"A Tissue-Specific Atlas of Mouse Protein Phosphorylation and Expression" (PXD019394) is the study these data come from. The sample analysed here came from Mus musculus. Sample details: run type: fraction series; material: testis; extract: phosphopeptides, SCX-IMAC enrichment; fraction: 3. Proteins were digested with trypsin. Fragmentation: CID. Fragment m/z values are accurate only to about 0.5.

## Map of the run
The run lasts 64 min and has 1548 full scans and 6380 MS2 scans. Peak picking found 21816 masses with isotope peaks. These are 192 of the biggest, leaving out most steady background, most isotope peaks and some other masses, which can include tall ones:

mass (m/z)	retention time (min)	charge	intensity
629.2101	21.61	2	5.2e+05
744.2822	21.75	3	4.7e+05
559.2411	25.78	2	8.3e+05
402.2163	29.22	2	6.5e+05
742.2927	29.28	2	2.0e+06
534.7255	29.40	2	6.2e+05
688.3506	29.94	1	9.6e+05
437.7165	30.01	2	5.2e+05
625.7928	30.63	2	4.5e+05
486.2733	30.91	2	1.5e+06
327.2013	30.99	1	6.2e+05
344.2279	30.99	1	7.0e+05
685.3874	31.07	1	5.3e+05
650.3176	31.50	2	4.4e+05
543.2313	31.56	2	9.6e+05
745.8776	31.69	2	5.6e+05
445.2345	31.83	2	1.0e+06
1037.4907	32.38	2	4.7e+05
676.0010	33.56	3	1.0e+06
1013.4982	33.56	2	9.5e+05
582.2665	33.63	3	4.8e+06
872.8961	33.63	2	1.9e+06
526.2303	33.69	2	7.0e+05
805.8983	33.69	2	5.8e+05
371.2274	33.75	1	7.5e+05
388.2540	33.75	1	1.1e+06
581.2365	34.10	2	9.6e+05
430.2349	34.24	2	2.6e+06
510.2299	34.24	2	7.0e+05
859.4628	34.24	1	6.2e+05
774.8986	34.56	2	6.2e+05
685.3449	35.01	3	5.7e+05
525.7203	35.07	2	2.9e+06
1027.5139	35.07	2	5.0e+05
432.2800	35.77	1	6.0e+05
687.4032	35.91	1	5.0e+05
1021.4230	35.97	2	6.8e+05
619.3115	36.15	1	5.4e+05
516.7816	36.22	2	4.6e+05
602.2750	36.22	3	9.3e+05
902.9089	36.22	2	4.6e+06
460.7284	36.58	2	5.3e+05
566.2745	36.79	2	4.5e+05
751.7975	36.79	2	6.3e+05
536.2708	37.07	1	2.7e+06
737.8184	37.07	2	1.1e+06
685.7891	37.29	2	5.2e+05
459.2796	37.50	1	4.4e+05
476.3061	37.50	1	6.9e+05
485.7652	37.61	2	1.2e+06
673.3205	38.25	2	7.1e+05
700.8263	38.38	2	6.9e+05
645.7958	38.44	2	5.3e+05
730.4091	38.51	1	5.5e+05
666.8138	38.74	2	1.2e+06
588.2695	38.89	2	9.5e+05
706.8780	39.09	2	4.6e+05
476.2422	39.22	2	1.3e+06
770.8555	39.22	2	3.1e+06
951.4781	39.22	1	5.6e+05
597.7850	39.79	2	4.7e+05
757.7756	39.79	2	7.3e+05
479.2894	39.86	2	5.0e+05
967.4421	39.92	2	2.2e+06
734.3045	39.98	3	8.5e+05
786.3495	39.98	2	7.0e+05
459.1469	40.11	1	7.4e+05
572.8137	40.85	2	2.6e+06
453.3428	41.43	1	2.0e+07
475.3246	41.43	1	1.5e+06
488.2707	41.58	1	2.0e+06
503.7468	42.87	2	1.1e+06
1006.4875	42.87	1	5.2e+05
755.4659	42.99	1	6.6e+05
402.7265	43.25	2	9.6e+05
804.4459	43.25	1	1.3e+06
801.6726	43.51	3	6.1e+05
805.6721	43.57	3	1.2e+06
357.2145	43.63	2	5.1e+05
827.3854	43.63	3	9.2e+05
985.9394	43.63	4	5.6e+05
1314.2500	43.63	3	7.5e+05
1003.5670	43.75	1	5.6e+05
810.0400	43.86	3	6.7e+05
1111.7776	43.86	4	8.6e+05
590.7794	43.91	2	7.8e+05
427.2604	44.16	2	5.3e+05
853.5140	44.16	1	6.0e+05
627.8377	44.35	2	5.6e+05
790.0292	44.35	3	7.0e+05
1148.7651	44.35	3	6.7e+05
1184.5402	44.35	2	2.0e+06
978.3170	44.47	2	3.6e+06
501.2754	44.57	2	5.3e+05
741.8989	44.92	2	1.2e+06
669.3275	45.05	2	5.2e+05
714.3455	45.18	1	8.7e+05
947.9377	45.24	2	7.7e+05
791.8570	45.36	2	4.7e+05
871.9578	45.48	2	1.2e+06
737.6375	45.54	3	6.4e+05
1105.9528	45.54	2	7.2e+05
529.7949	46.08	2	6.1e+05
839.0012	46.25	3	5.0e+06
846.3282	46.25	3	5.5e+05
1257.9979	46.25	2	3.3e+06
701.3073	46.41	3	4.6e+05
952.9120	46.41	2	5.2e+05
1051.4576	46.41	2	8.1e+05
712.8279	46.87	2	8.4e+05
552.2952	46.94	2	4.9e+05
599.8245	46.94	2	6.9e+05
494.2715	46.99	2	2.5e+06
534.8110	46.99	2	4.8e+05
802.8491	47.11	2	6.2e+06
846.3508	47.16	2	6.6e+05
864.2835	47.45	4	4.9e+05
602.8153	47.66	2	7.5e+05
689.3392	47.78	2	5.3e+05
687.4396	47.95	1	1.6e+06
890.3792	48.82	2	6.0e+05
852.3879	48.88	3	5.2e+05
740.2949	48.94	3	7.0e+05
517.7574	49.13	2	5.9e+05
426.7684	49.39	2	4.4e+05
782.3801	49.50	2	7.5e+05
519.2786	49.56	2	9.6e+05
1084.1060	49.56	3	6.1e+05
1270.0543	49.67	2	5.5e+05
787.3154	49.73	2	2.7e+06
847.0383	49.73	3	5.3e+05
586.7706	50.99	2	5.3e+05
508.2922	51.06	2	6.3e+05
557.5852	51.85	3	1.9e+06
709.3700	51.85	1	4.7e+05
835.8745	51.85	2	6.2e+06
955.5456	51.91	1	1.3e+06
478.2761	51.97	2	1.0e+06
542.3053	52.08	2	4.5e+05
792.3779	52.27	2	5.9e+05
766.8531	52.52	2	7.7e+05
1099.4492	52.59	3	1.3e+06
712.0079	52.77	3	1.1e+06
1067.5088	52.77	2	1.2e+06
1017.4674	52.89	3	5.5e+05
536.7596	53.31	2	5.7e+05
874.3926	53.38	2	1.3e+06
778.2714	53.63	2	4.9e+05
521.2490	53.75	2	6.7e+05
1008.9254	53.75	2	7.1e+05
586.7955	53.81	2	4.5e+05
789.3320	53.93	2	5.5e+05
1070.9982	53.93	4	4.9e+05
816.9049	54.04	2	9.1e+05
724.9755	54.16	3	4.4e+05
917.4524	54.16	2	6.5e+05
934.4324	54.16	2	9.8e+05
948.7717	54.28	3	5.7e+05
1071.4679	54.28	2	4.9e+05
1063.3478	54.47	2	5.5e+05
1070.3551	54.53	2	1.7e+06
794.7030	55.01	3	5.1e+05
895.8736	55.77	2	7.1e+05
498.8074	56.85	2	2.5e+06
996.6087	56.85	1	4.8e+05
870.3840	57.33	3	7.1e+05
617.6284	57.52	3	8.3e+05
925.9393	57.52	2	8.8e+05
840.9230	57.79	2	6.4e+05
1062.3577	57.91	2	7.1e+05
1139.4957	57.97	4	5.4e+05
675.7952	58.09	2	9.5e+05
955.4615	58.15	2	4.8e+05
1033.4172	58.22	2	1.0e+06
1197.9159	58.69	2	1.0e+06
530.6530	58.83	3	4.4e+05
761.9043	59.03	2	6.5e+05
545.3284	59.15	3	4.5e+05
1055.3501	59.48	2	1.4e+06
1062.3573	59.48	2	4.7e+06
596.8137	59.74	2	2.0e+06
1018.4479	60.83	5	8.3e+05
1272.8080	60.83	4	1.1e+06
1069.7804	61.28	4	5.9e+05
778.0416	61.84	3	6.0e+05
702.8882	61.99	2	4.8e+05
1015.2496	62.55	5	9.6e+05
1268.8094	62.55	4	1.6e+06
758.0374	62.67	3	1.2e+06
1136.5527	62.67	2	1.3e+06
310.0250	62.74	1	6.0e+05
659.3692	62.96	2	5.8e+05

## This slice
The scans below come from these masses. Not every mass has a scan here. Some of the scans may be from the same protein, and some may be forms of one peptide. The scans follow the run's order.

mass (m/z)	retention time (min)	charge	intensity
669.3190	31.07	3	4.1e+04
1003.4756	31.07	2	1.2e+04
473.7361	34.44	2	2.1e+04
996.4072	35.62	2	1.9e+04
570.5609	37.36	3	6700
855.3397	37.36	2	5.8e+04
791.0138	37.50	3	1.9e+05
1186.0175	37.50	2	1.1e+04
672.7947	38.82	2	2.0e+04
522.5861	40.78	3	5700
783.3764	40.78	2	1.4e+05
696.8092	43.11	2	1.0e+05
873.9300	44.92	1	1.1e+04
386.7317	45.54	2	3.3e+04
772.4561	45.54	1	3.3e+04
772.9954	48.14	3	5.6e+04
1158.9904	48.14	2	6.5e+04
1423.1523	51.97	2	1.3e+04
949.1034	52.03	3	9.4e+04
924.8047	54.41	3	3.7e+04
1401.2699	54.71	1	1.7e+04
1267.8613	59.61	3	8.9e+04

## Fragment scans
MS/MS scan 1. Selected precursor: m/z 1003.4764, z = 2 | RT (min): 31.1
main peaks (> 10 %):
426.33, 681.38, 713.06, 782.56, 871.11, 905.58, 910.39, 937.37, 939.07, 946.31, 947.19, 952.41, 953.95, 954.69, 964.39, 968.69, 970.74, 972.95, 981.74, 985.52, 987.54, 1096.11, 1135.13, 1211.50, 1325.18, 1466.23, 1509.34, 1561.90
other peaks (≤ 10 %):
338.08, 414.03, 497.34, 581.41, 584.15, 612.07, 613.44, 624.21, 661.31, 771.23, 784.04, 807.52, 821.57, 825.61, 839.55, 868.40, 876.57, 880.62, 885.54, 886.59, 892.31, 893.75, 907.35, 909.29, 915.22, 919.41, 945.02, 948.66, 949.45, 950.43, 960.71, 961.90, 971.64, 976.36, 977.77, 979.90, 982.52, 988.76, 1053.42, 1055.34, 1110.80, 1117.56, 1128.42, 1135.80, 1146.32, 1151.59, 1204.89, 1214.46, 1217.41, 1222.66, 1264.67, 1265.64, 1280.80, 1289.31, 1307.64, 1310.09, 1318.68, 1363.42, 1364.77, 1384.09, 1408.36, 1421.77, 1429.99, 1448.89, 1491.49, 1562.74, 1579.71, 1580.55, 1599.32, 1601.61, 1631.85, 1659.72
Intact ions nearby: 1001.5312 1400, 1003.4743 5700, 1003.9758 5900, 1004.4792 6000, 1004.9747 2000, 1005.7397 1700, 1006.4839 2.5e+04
Sequence: [Carbamyl]-AGGGAGGGGGAASGPAAGTPSAPGPR
Estimated confidence: high, 90%
Competing matches: none in contention
From: a variant or close relative of Y-box-binding protein 2 (Ybx2, Q9Z2C8)
Annotation: 414.03 b6, 426.33 y4, 584.15 y6, 624.21 b10-18, 681.38 y7, 713.06 b11, 782.56 y8, 784.04 b12, 871.11 b13, 892.31 y10-18, 910.39 y10, 937.37 y25-18(2+), 946.31 y25(2+), 964.39 y11-17, 1096.11 b16, 1117.56 y13-18, 1222.66 y14, 1325.18 b19, 1491.49 b21-18, 1509.34 b21, 1580.55 b22, 1659.72 b23-18

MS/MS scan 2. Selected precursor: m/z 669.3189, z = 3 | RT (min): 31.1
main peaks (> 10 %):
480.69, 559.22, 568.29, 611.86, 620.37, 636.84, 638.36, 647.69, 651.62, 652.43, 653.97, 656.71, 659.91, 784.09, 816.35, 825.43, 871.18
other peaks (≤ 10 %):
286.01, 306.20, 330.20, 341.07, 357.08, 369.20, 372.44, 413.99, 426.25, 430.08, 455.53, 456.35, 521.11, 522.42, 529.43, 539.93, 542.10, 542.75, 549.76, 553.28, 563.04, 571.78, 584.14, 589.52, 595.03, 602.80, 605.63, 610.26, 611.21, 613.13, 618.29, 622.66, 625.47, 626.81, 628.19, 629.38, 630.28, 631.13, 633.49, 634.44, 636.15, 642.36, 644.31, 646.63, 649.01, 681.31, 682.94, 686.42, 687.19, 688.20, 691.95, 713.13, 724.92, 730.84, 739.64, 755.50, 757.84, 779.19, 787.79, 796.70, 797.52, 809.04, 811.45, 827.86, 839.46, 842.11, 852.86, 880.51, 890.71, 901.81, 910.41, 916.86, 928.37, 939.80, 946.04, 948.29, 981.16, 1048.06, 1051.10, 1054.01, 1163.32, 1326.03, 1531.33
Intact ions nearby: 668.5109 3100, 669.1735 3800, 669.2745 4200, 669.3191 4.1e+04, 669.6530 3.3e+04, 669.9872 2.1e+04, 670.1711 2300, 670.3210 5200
The same neutral mass as scan 1, in a different charge state and at about the same time. Shared peaks include that scan's b6, b11, b12, b13, y4, y7 and y10.
Sequence: [Carbamyl]-AGGGAGGGGGAASGPAAGTPSAPGPR
Estimated confidence: high, 90%
Competing matches: none in contention
From: a variant or close relative of Y-box-binding protein 2 (Ybx2, Q9Z2C8)
Annotation: 286.01 b4, 357.08 b5, 413.99 b6, 426.25 y4, 539.93 y12(2+) or b16-18(2+), 559.22 y13-18(2+), 568.29 y13(2+), 602.80 y14-18(2+), 611.86 y14(2+), 638.36 y15-18(2+), 647.69 y15(2+), 681.31 y7, 682.94 y16(2+), 713.13 b11, 784.09 b12, 816.35 y21-18(2+), 825.43 y21(2+), 871.18 b13, 910.41 y10, 928.37 b14

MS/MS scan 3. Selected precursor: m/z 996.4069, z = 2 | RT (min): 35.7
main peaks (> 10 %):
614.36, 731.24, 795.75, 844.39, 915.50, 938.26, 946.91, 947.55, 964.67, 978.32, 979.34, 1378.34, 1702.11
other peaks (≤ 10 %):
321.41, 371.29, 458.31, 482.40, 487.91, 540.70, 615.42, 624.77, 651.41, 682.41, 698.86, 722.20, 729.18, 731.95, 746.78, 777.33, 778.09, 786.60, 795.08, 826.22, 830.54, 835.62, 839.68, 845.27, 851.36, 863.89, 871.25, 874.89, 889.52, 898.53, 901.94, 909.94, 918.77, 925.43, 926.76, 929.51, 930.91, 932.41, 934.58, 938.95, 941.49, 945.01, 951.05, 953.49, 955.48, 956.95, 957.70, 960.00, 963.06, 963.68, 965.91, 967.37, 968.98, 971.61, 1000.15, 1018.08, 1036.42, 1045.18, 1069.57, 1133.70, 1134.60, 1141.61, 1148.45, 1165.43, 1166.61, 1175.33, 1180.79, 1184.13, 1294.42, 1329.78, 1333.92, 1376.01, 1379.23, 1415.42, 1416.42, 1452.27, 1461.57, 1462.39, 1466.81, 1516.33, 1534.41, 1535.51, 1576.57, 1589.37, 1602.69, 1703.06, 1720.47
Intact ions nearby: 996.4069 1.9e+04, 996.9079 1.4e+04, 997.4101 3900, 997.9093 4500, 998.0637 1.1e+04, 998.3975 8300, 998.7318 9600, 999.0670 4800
Sequence: [Acetyl]-M[Oxidation]DPEPTEHS[Phospho]TDGVSVPR
Estimated confidence: high, 90%
Competing matches: [Acetyl]-M[Oxidation]DPEPTEHST[Phospho]DGVSVPR - very low, 5%
The peaks do not settle the modification site.
From: Isoform 2 of Amino acid transporter heavy chain SLC3A2 (Slc3a2, P10852-2)
Annotation under the best match: 371.29 y3, 458.31 y4, 614.36 y6, 615.42 y6 isotope, 682.41 y13-98(2+), 731.24 y13(2+), 795.75 y14(2+) or y15-98(2+), 844.39 y15(2+), 901.94 y16(2+), 947.55 prec-98(2+), 967.37 a8, 978.32 b8-17, 979.34 b8-17 isotope, 1036.42 y10-98, 1378.34 b11, 1379.23 b11 isotope, 1461.57 y13, 1462.39 y13 isotope, 1534.41 b13, 1535.51 b13 isotope, 1720.47 b15

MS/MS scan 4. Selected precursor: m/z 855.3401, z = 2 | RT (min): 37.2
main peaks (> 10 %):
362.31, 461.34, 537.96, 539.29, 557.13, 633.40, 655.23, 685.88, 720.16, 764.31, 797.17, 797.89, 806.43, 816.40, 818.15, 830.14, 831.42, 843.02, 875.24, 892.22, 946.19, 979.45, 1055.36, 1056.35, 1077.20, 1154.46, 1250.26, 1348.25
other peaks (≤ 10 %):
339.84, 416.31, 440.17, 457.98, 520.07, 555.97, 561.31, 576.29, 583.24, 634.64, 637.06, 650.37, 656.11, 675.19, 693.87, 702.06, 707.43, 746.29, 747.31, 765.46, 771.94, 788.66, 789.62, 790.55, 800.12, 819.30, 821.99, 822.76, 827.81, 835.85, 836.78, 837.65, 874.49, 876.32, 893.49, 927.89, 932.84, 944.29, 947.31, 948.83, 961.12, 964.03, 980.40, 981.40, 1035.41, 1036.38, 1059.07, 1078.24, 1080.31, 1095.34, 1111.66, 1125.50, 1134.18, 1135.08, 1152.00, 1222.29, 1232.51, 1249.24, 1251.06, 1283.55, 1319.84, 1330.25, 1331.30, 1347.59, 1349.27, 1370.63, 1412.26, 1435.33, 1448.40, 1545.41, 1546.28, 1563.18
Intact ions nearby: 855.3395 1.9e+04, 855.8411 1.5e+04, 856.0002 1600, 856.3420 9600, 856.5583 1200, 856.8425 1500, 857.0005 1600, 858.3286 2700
Sequence: S[Phospho]GDSEVYQMGDVSQK
Estimated confidence: high, 95%
Competing matches: none in contention
From: Single-stranded DNA-binding protein, mitochondrial (Ssbp1, Q9CYR0)
Annotation: 339.84 b3, 362.31 y3, 457.98 b5-98, 461.34 y4, 537.96 b5-18, 555.97 b5, 557.13 b6-98, 576.29 y5, 633.40 y6, 637.06 b6-18, 655.23 b6, 656.11 b6 isotope, 685.88 y12(2+), 720.16 b7-98, 746.29 y7-18, 747.31 y7-17, 764.31 y7, 765.46 y7 isotope, 800.12 b7-18, 806.43 prec-98(2+), 818.15 b7, 819.30 b7 isotope, 875.24 y8-17, 876.32 y8-17 isotope, 892.22 y8, 946.19 b8, 947.31 b8 isotope, 979.45 b9-98, 980.40 b9-98 isotope, 1036.38 b10-98, 1055.36 y9, 1056.35 y9 isotope, 1059.07 b9-18, 1077.20 b9, 1078.24 b9 isotope, 1134.18 b10, 1135.08 b10 isotope, 1154.46 y10, 1249.24 b11, 1250.26 b12-98, 1251.06 b12-98 isotope, 1283.55 y11, 1330.25 b12-18, 1331.30 b12-17, 1348.25 b12, 1349.27 b12 isotope, 1370.63 y12, 1435.33 b13, 1545.41 b14-18, 1546.28 b14-18 isotope

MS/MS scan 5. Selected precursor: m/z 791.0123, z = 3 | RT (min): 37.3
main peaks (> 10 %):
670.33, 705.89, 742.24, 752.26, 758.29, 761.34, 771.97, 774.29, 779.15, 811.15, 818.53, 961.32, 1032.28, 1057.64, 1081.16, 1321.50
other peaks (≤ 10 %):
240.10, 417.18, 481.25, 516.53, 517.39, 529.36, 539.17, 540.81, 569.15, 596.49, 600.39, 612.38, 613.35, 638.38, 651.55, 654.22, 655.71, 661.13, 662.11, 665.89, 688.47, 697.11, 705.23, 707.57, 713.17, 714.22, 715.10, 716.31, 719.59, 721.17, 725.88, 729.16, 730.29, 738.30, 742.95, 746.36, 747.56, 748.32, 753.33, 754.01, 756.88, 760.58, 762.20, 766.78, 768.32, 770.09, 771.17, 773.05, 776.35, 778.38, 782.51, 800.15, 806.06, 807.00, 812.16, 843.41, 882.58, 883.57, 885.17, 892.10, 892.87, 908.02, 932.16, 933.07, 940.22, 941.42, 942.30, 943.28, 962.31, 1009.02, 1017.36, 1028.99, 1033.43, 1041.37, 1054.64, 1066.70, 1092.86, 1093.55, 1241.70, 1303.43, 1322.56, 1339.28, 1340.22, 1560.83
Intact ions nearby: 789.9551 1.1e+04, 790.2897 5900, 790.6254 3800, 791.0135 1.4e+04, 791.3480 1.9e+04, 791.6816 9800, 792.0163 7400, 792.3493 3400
Sequence: PAAPPPMVAEAPSGGTEPGS[Phospho]EGER
Estimated confidence: high, 90%
Competing matches: none in contention
From: Y-box-binding protein 2 (Ybx2, Q9Z2C8)
Annotation: 240.10 b3, 670.33 y13(2+), 705.89 y14(2+), 713.17 y7-98, 716.31 b16(2+), 721.17 y15-98(2+), 758.29 prec-98(3+), 761.34 b8, 762.20 b8 isotope, 771.97 b17-18(2+), 811.15 y7, 812.16 y7 isotope, 940.22 y8, 961.32 b10, 962.31 b10 isotope, 1017.36 y21-98(2+), 1032.28 b11, 1033.43 b11 isotope, 1041.37 y9, 1081.16 y10-17, 1321.50 y13-18, 1322.56 y13-18 isotope, 1339.28 y13, 1340.22 y13 isotope

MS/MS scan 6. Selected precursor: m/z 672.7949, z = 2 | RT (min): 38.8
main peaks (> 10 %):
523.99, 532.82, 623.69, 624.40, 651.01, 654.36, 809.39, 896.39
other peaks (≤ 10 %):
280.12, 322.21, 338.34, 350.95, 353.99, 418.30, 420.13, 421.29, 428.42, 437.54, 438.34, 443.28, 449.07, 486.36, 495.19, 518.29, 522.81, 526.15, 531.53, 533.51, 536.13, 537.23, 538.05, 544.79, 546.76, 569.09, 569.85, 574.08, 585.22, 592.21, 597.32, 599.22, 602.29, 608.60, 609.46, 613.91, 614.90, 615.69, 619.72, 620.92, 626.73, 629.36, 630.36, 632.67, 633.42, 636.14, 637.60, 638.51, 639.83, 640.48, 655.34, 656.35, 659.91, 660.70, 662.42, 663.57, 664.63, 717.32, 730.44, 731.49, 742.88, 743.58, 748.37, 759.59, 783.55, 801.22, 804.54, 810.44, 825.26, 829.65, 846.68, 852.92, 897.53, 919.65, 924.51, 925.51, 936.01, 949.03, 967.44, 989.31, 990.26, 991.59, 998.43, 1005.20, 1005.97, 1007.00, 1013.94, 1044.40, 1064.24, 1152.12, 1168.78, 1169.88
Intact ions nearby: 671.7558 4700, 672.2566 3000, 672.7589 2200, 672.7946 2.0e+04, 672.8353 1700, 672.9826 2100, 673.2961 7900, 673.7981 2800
Sequence: S[Phospho]LPASPSTSDFR
Estimated confidence: very high, 99%
Competing matches: none in contention
From: Afadin- and alpha-actinin-binding protein (Ssx2ip, Q8VC66)
Annotation: 280.12 b3-98, 322.21 y2, 420.13 y3-17, 438.34 b5-98, 532.82 y10(2+), 623.69 prec-98(2+), 809.39 y7, 896.39 y8, 897.53 y8 isotope

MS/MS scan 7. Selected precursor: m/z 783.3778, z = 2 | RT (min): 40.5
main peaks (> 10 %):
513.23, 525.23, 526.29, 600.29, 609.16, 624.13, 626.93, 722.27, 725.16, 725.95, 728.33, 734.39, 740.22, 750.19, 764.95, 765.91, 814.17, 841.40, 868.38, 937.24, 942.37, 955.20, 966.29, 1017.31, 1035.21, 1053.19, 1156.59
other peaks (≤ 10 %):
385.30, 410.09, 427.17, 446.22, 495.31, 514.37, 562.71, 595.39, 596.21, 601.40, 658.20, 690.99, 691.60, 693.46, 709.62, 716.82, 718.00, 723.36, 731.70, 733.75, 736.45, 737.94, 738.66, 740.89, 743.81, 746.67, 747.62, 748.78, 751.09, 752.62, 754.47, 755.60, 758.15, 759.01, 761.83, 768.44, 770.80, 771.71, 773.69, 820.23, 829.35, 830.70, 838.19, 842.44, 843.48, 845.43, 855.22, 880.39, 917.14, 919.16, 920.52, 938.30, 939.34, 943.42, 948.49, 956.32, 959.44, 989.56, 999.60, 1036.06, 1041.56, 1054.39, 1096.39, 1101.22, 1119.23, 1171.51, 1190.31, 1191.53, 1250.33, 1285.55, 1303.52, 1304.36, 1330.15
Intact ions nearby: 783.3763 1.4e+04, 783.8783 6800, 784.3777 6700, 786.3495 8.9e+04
Sequence: S[Phospho]LEDVTLQSPPTAK
Estimated confidence: very high, 99%
Competing matches: none in contention
From: Coiled-coil domain-containing protein 39 (Ccdc39, Q9D5Y1)
Annotation: 410.09 b3, 427.17 b4-98, 495.31 y5-18, 513.23 y5, 514.37 y5 isotope, 525.23 b4, 526.29 b5-98, 596.21 a5, 600.29 y6, 601.40 y6 isotope, 624.13 b5, 725.16 b6, 728.33 y7, 734.39 prec-98(2+), 740.22 b7-98, 820.23 b7-18, 838.19 b7, 841.40 y8, 842.44 y8 isotope, 868.38 b8-98, 942.37 y9, 943.42 y9 isotope, 966.29 b8, 1041.56 y10, 1156.59 y11, 1285.55 y12

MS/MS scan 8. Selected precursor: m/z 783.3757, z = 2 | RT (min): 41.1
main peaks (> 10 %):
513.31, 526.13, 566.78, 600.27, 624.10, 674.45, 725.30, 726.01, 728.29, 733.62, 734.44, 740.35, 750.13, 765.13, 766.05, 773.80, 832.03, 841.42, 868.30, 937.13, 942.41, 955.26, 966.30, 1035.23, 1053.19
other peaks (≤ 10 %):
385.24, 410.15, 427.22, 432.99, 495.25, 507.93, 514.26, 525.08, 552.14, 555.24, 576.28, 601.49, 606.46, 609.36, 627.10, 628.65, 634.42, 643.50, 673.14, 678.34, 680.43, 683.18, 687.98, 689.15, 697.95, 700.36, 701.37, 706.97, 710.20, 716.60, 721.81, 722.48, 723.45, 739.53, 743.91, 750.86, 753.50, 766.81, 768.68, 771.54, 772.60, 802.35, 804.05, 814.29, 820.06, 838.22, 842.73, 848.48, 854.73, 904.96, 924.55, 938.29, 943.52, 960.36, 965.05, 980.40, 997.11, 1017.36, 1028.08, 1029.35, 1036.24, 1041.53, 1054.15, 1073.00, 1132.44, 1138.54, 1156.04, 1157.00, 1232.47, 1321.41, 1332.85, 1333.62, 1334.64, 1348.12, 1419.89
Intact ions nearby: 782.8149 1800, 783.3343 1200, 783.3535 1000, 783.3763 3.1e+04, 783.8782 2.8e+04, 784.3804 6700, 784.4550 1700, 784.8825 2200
Same precursor as scan 7. The peaks in common include scan 7's b7, b8, y5, y6, y7, y8, y9 and y10.
Sequence: S[Phospho]LEDVTLQSPPTAK
Estimated confidence: very high, 99%
Competing matches: none in contention
From: Coiled-coil domain-containing protein 39 (Ccdc39, Q9D5Y1)
Annotation: 410.15 b3, 427.22 b4-98, 495.25 y5-18, 513.31 y5, 514.26 y5 isotope, 525.08 b4, 526.13 b5-98, 600.27 y6, 624.10 b5, 627.10 b6-98, 643.50 y12(2+), 725.30 b6, 728.29 y7, 734.44 prec-98(2+), 740.35 b7-98, 838.22 b7, 841.42 y8, 868.30 b8-98, 942.41 y9, 943.52 y9 isotope, 955.26 b9-98, 966.30 b8, 1041.53 y10, 1132.44 b10-18, 1138.54 y11-18

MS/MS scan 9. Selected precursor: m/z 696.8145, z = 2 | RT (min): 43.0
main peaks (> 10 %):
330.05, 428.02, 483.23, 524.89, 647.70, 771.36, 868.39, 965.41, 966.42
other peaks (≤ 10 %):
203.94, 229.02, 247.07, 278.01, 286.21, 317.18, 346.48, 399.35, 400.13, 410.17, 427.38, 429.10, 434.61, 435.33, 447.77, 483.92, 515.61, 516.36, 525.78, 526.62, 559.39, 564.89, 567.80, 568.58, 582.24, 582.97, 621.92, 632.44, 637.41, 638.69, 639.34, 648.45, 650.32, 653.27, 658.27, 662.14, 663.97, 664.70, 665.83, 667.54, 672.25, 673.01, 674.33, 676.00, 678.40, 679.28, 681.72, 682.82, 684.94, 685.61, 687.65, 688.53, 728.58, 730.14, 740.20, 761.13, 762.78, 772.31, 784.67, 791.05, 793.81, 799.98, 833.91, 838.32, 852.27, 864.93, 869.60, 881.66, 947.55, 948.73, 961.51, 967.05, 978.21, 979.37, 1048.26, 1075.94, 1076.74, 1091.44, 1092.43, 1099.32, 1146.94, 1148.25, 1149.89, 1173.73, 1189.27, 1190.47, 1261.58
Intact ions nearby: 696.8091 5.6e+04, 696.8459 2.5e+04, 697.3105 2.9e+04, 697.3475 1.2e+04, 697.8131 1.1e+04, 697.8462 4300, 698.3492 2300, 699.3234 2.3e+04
Sequence: MDT[Phospho]PPPDEILGK
Estimated confidence: high, 90%
Competing matches: none in contention
From: Coiled-coil domain-containing protein 89 (Ccdc89, Q9DA73)
Annotation: 203.94 y2, 247.07 b2, 317.18 y3, 330.05 b3-98, 400.13 a3, 428.02 b3, 429.10 b3 isotope, 483.23 y9(2+), 524.89 y10-98(2+) or b4, 559.39 y5, 647.70 prec-98(2+), 674.33 y6, 771.36 y7, 772.31 y7 isotope, 868.39 y8, 947.55 y9-18, 948.73 y9-18 isotope, 965.41 y9, 966.42 y9 isotope, 1091.44 b10-98, 1092.43 b10-98 isotope

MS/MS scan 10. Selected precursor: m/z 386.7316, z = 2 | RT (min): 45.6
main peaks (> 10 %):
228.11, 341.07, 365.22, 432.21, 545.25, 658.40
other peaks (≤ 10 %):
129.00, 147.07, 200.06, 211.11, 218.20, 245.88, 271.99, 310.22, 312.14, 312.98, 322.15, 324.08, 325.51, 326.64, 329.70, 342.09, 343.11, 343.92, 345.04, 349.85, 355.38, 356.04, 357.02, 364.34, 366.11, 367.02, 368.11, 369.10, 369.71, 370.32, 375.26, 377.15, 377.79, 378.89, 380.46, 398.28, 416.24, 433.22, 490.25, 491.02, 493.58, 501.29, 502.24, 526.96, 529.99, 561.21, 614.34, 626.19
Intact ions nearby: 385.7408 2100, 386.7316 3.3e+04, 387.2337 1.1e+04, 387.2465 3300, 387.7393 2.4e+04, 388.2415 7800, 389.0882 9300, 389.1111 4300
Sequence: [Carbamyl]-AILGEVK
Estimated confidence: high, 85%
Competing matches: none in contention
From: Elongation factor 1-gamma (Eef1g, Q9D8N0)
Annotation: 147.07 y1, 228.11 b2, 341.07 b3, 375.26 y3, 377.79 prec-18(2+), 398.28 b4, 432.21 y4, 433.22 y4 isotope, 545.25 y5, 626.19 b6, 658.40 y6

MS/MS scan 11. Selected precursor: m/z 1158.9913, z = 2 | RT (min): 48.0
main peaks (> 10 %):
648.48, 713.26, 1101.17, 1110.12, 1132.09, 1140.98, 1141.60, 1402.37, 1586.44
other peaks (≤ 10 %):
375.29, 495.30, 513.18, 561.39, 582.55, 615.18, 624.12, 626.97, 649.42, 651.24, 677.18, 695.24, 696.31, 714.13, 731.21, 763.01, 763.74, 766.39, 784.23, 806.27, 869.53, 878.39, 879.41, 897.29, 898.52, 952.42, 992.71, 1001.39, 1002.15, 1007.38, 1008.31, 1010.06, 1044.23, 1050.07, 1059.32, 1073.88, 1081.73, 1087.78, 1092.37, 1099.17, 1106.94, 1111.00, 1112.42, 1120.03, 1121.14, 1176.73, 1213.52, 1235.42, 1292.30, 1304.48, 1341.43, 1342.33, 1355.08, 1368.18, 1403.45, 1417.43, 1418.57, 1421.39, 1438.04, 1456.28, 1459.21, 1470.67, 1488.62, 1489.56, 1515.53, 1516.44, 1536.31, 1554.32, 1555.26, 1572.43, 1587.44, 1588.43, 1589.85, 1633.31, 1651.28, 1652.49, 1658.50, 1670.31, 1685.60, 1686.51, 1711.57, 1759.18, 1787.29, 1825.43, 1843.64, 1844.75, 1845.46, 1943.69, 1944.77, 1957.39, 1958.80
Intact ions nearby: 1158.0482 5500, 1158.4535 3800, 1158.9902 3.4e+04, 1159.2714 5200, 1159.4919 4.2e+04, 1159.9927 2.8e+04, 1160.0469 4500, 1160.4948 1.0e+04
Sequence: AEDGTGTVAIS[Phospho]DIEDDSGELSR
Estimated confidence: very high, 99%
Competing matches: none in contention
From: Afadin- and alpha-actinin-binding protein (Ssx2ip, Q8VC66)
Annotation: 513.18 b6-18, 561.39 y5, 648.48 y6, 649.42 y6 isotope, 713.26 b8-18, 714.13 b8-18 isotope, 731.21 b8, 784.23 b9-18, 878.39 y8, 897.29 b10-18, 952.42 y19-98(2+), 1001.39 y19(2+), 1007.38 y9, 1008.31 y9 isotope, 1010.06 y20-98(2+), 1110.12 prec-98(2+), 1292.30 b13-18, 1304.48 y12-98, 1341.43 b14-98, 1342.33 b14-98 isotope, 1402.37 y12, 1403.45 y12 isotope, 1417.43 y13-98, 1418.57 y13-98 isotope, 1488.62 y14-98, 1489.56 y14-98 isotope, 1586.44 y14, 1587.44 y14 isotope, 1685.60 y15, 1686.51 y15 isotope, 1843.64 y17, 1844.75 b19-98

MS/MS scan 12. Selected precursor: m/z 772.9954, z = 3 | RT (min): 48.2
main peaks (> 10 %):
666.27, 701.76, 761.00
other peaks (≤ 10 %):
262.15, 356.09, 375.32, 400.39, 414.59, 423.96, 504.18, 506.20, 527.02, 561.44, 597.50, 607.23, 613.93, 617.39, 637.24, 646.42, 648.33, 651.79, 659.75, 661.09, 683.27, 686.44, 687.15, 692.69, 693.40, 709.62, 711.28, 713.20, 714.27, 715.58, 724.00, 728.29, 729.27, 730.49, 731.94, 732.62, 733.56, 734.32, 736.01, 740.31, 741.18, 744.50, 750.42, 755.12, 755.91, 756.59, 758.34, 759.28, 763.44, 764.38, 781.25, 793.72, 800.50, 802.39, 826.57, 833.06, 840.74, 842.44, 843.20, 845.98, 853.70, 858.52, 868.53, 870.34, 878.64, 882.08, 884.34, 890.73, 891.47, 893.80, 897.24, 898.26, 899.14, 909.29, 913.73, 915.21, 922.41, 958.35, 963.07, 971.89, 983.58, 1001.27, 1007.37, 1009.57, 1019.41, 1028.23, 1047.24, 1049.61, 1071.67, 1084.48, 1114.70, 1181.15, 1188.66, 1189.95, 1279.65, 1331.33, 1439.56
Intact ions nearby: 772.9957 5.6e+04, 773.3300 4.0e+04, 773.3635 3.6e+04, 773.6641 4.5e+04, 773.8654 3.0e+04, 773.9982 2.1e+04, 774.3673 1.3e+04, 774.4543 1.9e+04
Sequence: AEDGTGTVAIS[Phospho]DIEDDSGELSR
Estimated confidence: very high, 98%
Competing matches: none in contention
From: Afadin- and alpha-actinin-binding protein (Ssx2ip, Q8VC66)
Annotation: 375.32 y3, 648.33 y6, 701.76 y12(2+), 709.62 y13-98(2+), 758.34 y13(2+), 763.44 y7, 764.38 y7 isotope, 858.52 b18-98(2+), 878.64 y8 or b17(2+), 971.89 b19(2+)

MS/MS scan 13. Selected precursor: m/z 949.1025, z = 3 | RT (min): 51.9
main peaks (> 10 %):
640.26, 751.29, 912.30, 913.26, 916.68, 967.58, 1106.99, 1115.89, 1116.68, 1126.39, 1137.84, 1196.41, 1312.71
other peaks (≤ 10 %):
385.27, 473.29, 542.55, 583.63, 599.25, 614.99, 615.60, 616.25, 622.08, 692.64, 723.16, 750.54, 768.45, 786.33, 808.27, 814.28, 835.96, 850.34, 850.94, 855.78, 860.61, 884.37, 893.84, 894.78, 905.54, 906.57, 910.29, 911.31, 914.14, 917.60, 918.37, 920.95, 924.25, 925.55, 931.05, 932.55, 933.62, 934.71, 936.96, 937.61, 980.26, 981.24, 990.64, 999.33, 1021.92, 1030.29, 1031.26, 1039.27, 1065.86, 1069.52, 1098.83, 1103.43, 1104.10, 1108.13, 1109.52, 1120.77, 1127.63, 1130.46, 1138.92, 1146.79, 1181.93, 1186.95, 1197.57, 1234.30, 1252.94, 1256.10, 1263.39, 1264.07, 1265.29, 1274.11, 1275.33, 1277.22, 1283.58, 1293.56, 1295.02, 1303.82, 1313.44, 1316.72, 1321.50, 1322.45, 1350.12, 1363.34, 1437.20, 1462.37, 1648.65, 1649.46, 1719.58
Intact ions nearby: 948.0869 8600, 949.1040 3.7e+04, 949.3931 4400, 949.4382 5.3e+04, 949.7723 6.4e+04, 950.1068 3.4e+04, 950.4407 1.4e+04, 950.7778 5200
Sequence: VLELC[Carbamidomethyl]PSISFQSTGEAGDSVQS[Phospho]PTAGK
Estimated confidence: very high, 98%
Competing matches: none in contention
From: SURP and G-patch domain-containing protein 2 (Sugp2, Q8CH09)
Annotation: 473.29 y5, 614.99 y13-98(2+), 640.26 y6, 751.29 y7-17 or b14-18(2+), 786.33 y16(2+), 912.30 b8, 913.26 b8 isotope, 916.68 prec-98(3+), 967.58 y19(2+), 999.33 b9, 1069.52 y10, 1103.43 b21(2+), 1106.99 y22-18(2+), 1115.89 y22(2+), 1126.39 y11, 1137.84 b22-98(2+), 1196.41 y23(2+), 1312.71 b25-18(2+), 1648.65 b15, 1649.46 b15 isotope

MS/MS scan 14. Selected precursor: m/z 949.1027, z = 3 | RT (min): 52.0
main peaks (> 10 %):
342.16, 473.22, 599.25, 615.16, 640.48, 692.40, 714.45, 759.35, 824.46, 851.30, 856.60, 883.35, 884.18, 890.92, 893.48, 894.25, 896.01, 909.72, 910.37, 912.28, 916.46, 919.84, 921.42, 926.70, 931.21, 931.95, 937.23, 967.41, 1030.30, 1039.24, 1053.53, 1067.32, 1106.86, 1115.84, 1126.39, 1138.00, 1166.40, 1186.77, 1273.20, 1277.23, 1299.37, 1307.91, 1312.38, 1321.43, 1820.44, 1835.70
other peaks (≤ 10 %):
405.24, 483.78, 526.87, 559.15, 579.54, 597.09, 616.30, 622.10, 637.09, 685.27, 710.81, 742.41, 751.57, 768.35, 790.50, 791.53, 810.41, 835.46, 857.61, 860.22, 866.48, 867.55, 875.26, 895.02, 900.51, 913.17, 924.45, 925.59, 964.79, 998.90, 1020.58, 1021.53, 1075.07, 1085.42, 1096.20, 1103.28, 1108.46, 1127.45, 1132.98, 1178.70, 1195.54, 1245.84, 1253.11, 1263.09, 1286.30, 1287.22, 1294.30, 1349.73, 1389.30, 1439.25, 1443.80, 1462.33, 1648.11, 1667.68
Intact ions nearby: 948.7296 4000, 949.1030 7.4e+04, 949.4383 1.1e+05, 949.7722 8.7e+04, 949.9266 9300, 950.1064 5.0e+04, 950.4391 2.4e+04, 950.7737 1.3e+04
The same precursor as scan 13 and at about the same time. The peaks in common include scan 13's b8, y5, y11, y19(2+) and y22(2+).
Sequence: VLELC[Carbamidomethyl]PSISFQSTGEAGDSVQS[Phospho]PTAGK
Estimated confidence: very high, 98%
Competing matches: none in contention
From: SURP and G-patch domain-containing protein 2 (Sugp2, Q8CH09)
Annotation: 342.16 b3, 473.22 y5, 599.25 y12(2+), 615.16 b5, 616.30 b5 isotope, 622.10 y6-18, 692.40 y14(2+), 768.35 y7, 851.30 b16-18(2+), 912.28 b8, 913.17 b8 isotope, 916.46 prec-98(3+), 937.23 y9-17 or b18-18(2+), 967.41 y19(2+), 1039.24 b20(2+), 1067.32 y21(2+) or y22-98(2+), 1108.46 y11-18, 1115.84 y22(2+), 1126.39 y11, 1127.45 y11 isotope, 1138.00 b22-98(2+), 1186.77 b23-98(2+) or b22(2+), 1277.23 b24-18(2+), 1286.30 b24(2+), 1312.38 b25-18(2+), 1321.43 b25(2+), 1835.70 y19-98

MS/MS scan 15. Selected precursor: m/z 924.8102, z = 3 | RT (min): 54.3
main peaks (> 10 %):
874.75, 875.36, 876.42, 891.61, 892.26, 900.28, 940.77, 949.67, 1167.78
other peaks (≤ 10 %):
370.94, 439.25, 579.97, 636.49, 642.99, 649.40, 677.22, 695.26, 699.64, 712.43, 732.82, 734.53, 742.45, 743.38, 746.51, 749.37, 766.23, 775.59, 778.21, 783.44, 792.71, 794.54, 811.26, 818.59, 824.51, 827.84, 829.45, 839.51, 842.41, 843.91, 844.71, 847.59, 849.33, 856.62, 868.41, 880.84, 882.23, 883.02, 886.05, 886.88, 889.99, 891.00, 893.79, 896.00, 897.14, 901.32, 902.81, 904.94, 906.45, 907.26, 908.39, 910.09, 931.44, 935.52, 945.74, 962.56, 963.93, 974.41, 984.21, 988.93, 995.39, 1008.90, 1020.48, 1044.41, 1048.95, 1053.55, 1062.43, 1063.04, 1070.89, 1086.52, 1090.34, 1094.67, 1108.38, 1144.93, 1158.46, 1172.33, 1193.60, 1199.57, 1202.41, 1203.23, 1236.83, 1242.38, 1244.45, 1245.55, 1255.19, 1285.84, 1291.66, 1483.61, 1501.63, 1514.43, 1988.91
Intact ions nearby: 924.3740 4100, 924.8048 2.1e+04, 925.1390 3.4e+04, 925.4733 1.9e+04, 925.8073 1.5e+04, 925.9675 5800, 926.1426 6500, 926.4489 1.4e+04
Sequence: GILIS[Phospho]PAKSPPIDLTQSVPEPLS[Phospho]PR
Estimated confidence: moderate, 75%
Competing matches: GILISPAKS[Phospho]PPIDLTQSVPEPLS[Phospho]PR - very low, 10%
The peaks do not settle the modification site.
From: Structure-specific endonuclease subunit SLX4 (Slx4, Q6P1D7)
Annotation under the best match: 439.25 y3, 636.49 b13-98(2+), 649.40 y5, 847.59 b16-18(2+), 868.41 y23(3+), 875.36 y7, 891.00 b17-18(2+), 892.26 prec-98(3+), 900.28 b17(2+), 940.77 b18-18(2+), 949.67 b18(2+), 974.41 y8, 1053.55 b20-18(2+), 1063.04 b20(2+), 1167.78 b22(2+), 1202.41 b23-98(2+), 1501.63 y13-17

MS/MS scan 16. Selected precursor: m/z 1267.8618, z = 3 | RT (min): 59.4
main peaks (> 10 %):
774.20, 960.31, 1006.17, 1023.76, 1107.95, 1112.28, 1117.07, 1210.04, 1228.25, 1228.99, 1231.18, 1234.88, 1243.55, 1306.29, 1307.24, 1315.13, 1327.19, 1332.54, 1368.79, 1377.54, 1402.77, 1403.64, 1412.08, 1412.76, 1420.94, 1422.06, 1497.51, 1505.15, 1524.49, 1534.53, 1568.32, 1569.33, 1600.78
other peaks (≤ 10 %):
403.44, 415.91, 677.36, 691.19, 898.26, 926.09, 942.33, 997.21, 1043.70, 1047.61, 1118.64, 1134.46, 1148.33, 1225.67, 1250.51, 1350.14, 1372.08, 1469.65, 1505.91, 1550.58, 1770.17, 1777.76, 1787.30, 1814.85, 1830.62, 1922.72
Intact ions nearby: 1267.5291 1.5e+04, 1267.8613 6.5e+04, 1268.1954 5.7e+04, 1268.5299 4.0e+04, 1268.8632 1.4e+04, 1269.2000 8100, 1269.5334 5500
Sequence: SQEDEEEISTS[Phospho]PGVSEFVSDAFDTC[Carbamidomethyl]SLNQEDLR selected as M+1
Estimated confidence: high, 85%
Competing matches: none in contention
From: Synapse-associated protein 1 (Syap1, Q9D5V6)
Annotation: 774.20 y6, 926.09 y16-18(2+), 960.31 b8, 1107.95 b20-18(2+) or y19-18(2+), 1117.07 y19(2+) or b20(2+), 1134.46 y9, 1148.33 b10, 1225.67 b22(2+), 1234.88 prec-98(3+), 1243.55 y22(2+), 1315.13 b11, 1327.19 y23(2+), 1350.14 y11, 1368.79 y24-17(2+) or y24-18(2+), 1372.08 y25-98(2+), 1377.54 y24(2+), 1412.08 b12 or y25-18(2+), 1420.94 y25(2+), 1497.51 y12, 1505.15 b27-18(2+), 1568.32 b14 or y13

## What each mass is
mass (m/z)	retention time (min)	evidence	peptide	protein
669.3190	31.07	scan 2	[Carbamyl]-AGGGAGGGGGAASGPAAGTPSAPGPR	a variant or close relative of Ybx2
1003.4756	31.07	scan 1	[Carbamyl]-AGGGAGGGGGAASGPAAGTPSAPGPR	a variant or close relative of Ybx2
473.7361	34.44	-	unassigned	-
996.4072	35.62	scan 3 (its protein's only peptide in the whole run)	[Acetyl]-M[Oxidation]DPEPTEHS[Phospho]TDGVSVPR (site uncertain)	Slc3a2 (rests on one peptide)
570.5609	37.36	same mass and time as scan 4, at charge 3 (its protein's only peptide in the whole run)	S[Phospho]GDSEVYQMGDVSQK	Ssbp1 (rests on one peptide)
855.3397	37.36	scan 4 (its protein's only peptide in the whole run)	S[Phospho]GDSEVYQMGDVSQK	Ssbp1 (rests on one peptide)
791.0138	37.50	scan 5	PAAPPPMVAEAPSGGTEPGS[Phospho]EGER	Ybx2
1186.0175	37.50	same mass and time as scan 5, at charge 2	PAAPPPMVAEAPSGGTEPGS[Phospho]EGER	Ybx2
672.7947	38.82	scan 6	S[Phospho]LPASPSTSDFR	Ssx2ip
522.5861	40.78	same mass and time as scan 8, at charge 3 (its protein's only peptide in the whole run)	S[Phospho]LEDVTLQSPPTAK	Ccdc39 (rests on one peptide)
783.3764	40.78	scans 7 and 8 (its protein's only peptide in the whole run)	S[Phospho]LEDVTLQSPPTAK	Ccdc39 (rests on one peptide)
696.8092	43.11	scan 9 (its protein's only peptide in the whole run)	MDT[Phospho]PPPDEILGK	Ccdc89 (rests on one peptide)
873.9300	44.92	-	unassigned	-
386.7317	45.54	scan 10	[Carbamyl]-AILGEVK	Eef1g
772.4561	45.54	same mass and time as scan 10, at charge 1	[Carbamyl]-AILGEVK	Eef1g
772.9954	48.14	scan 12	AEDGTGTVAIS[Phospho]DIEDDSGELSR	Ssx2ip
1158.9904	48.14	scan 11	AEDGTGTVAIS[Phospho]DIEDDSGELSR	Ssx2ip
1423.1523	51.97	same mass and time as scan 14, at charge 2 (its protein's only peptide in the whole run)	VLELC[Carbamidomethyl]PSISFQSTGEAGDSVQS[Phospho]PTAGK	Sugp2 (rests on one peptide)
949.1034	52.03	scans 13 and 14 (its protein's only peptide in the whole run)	VLELC[Carbamidomethyl]PSISFQSTGEAGDSVQS[Phospho]PTAGK	Sugp2 (rests on one peptide)
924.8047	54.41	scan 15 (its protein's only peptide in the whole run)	GILIS[Phospho]PAKSPPIDLTQSVPEPLS[Phospho]PR (site uncertain)	Slx4 (rests on one peptide)
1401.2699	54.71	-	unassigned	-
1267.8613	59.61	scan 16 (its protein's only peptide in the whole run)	SQEDEEEISTS[Phospho]PGVSEFVSDAFDTC[Carbamidomethyl]SLNQEDLR selected as M+1	Syap1 (rests on one peptide)

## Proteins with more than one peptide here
- Scans 1, 2 and 5: 2 peptides of Y-box-binding protein 2 (Ybx2, Q9Z2C8) or of its close relatives.
- Scans 6, 11 and 12: 2 peptides of Afadin- and alpha-actinin-binding protein (Ssx2ip, Q8VC66). These scans cover residues 303-324 and 537-548 of its 615 residues.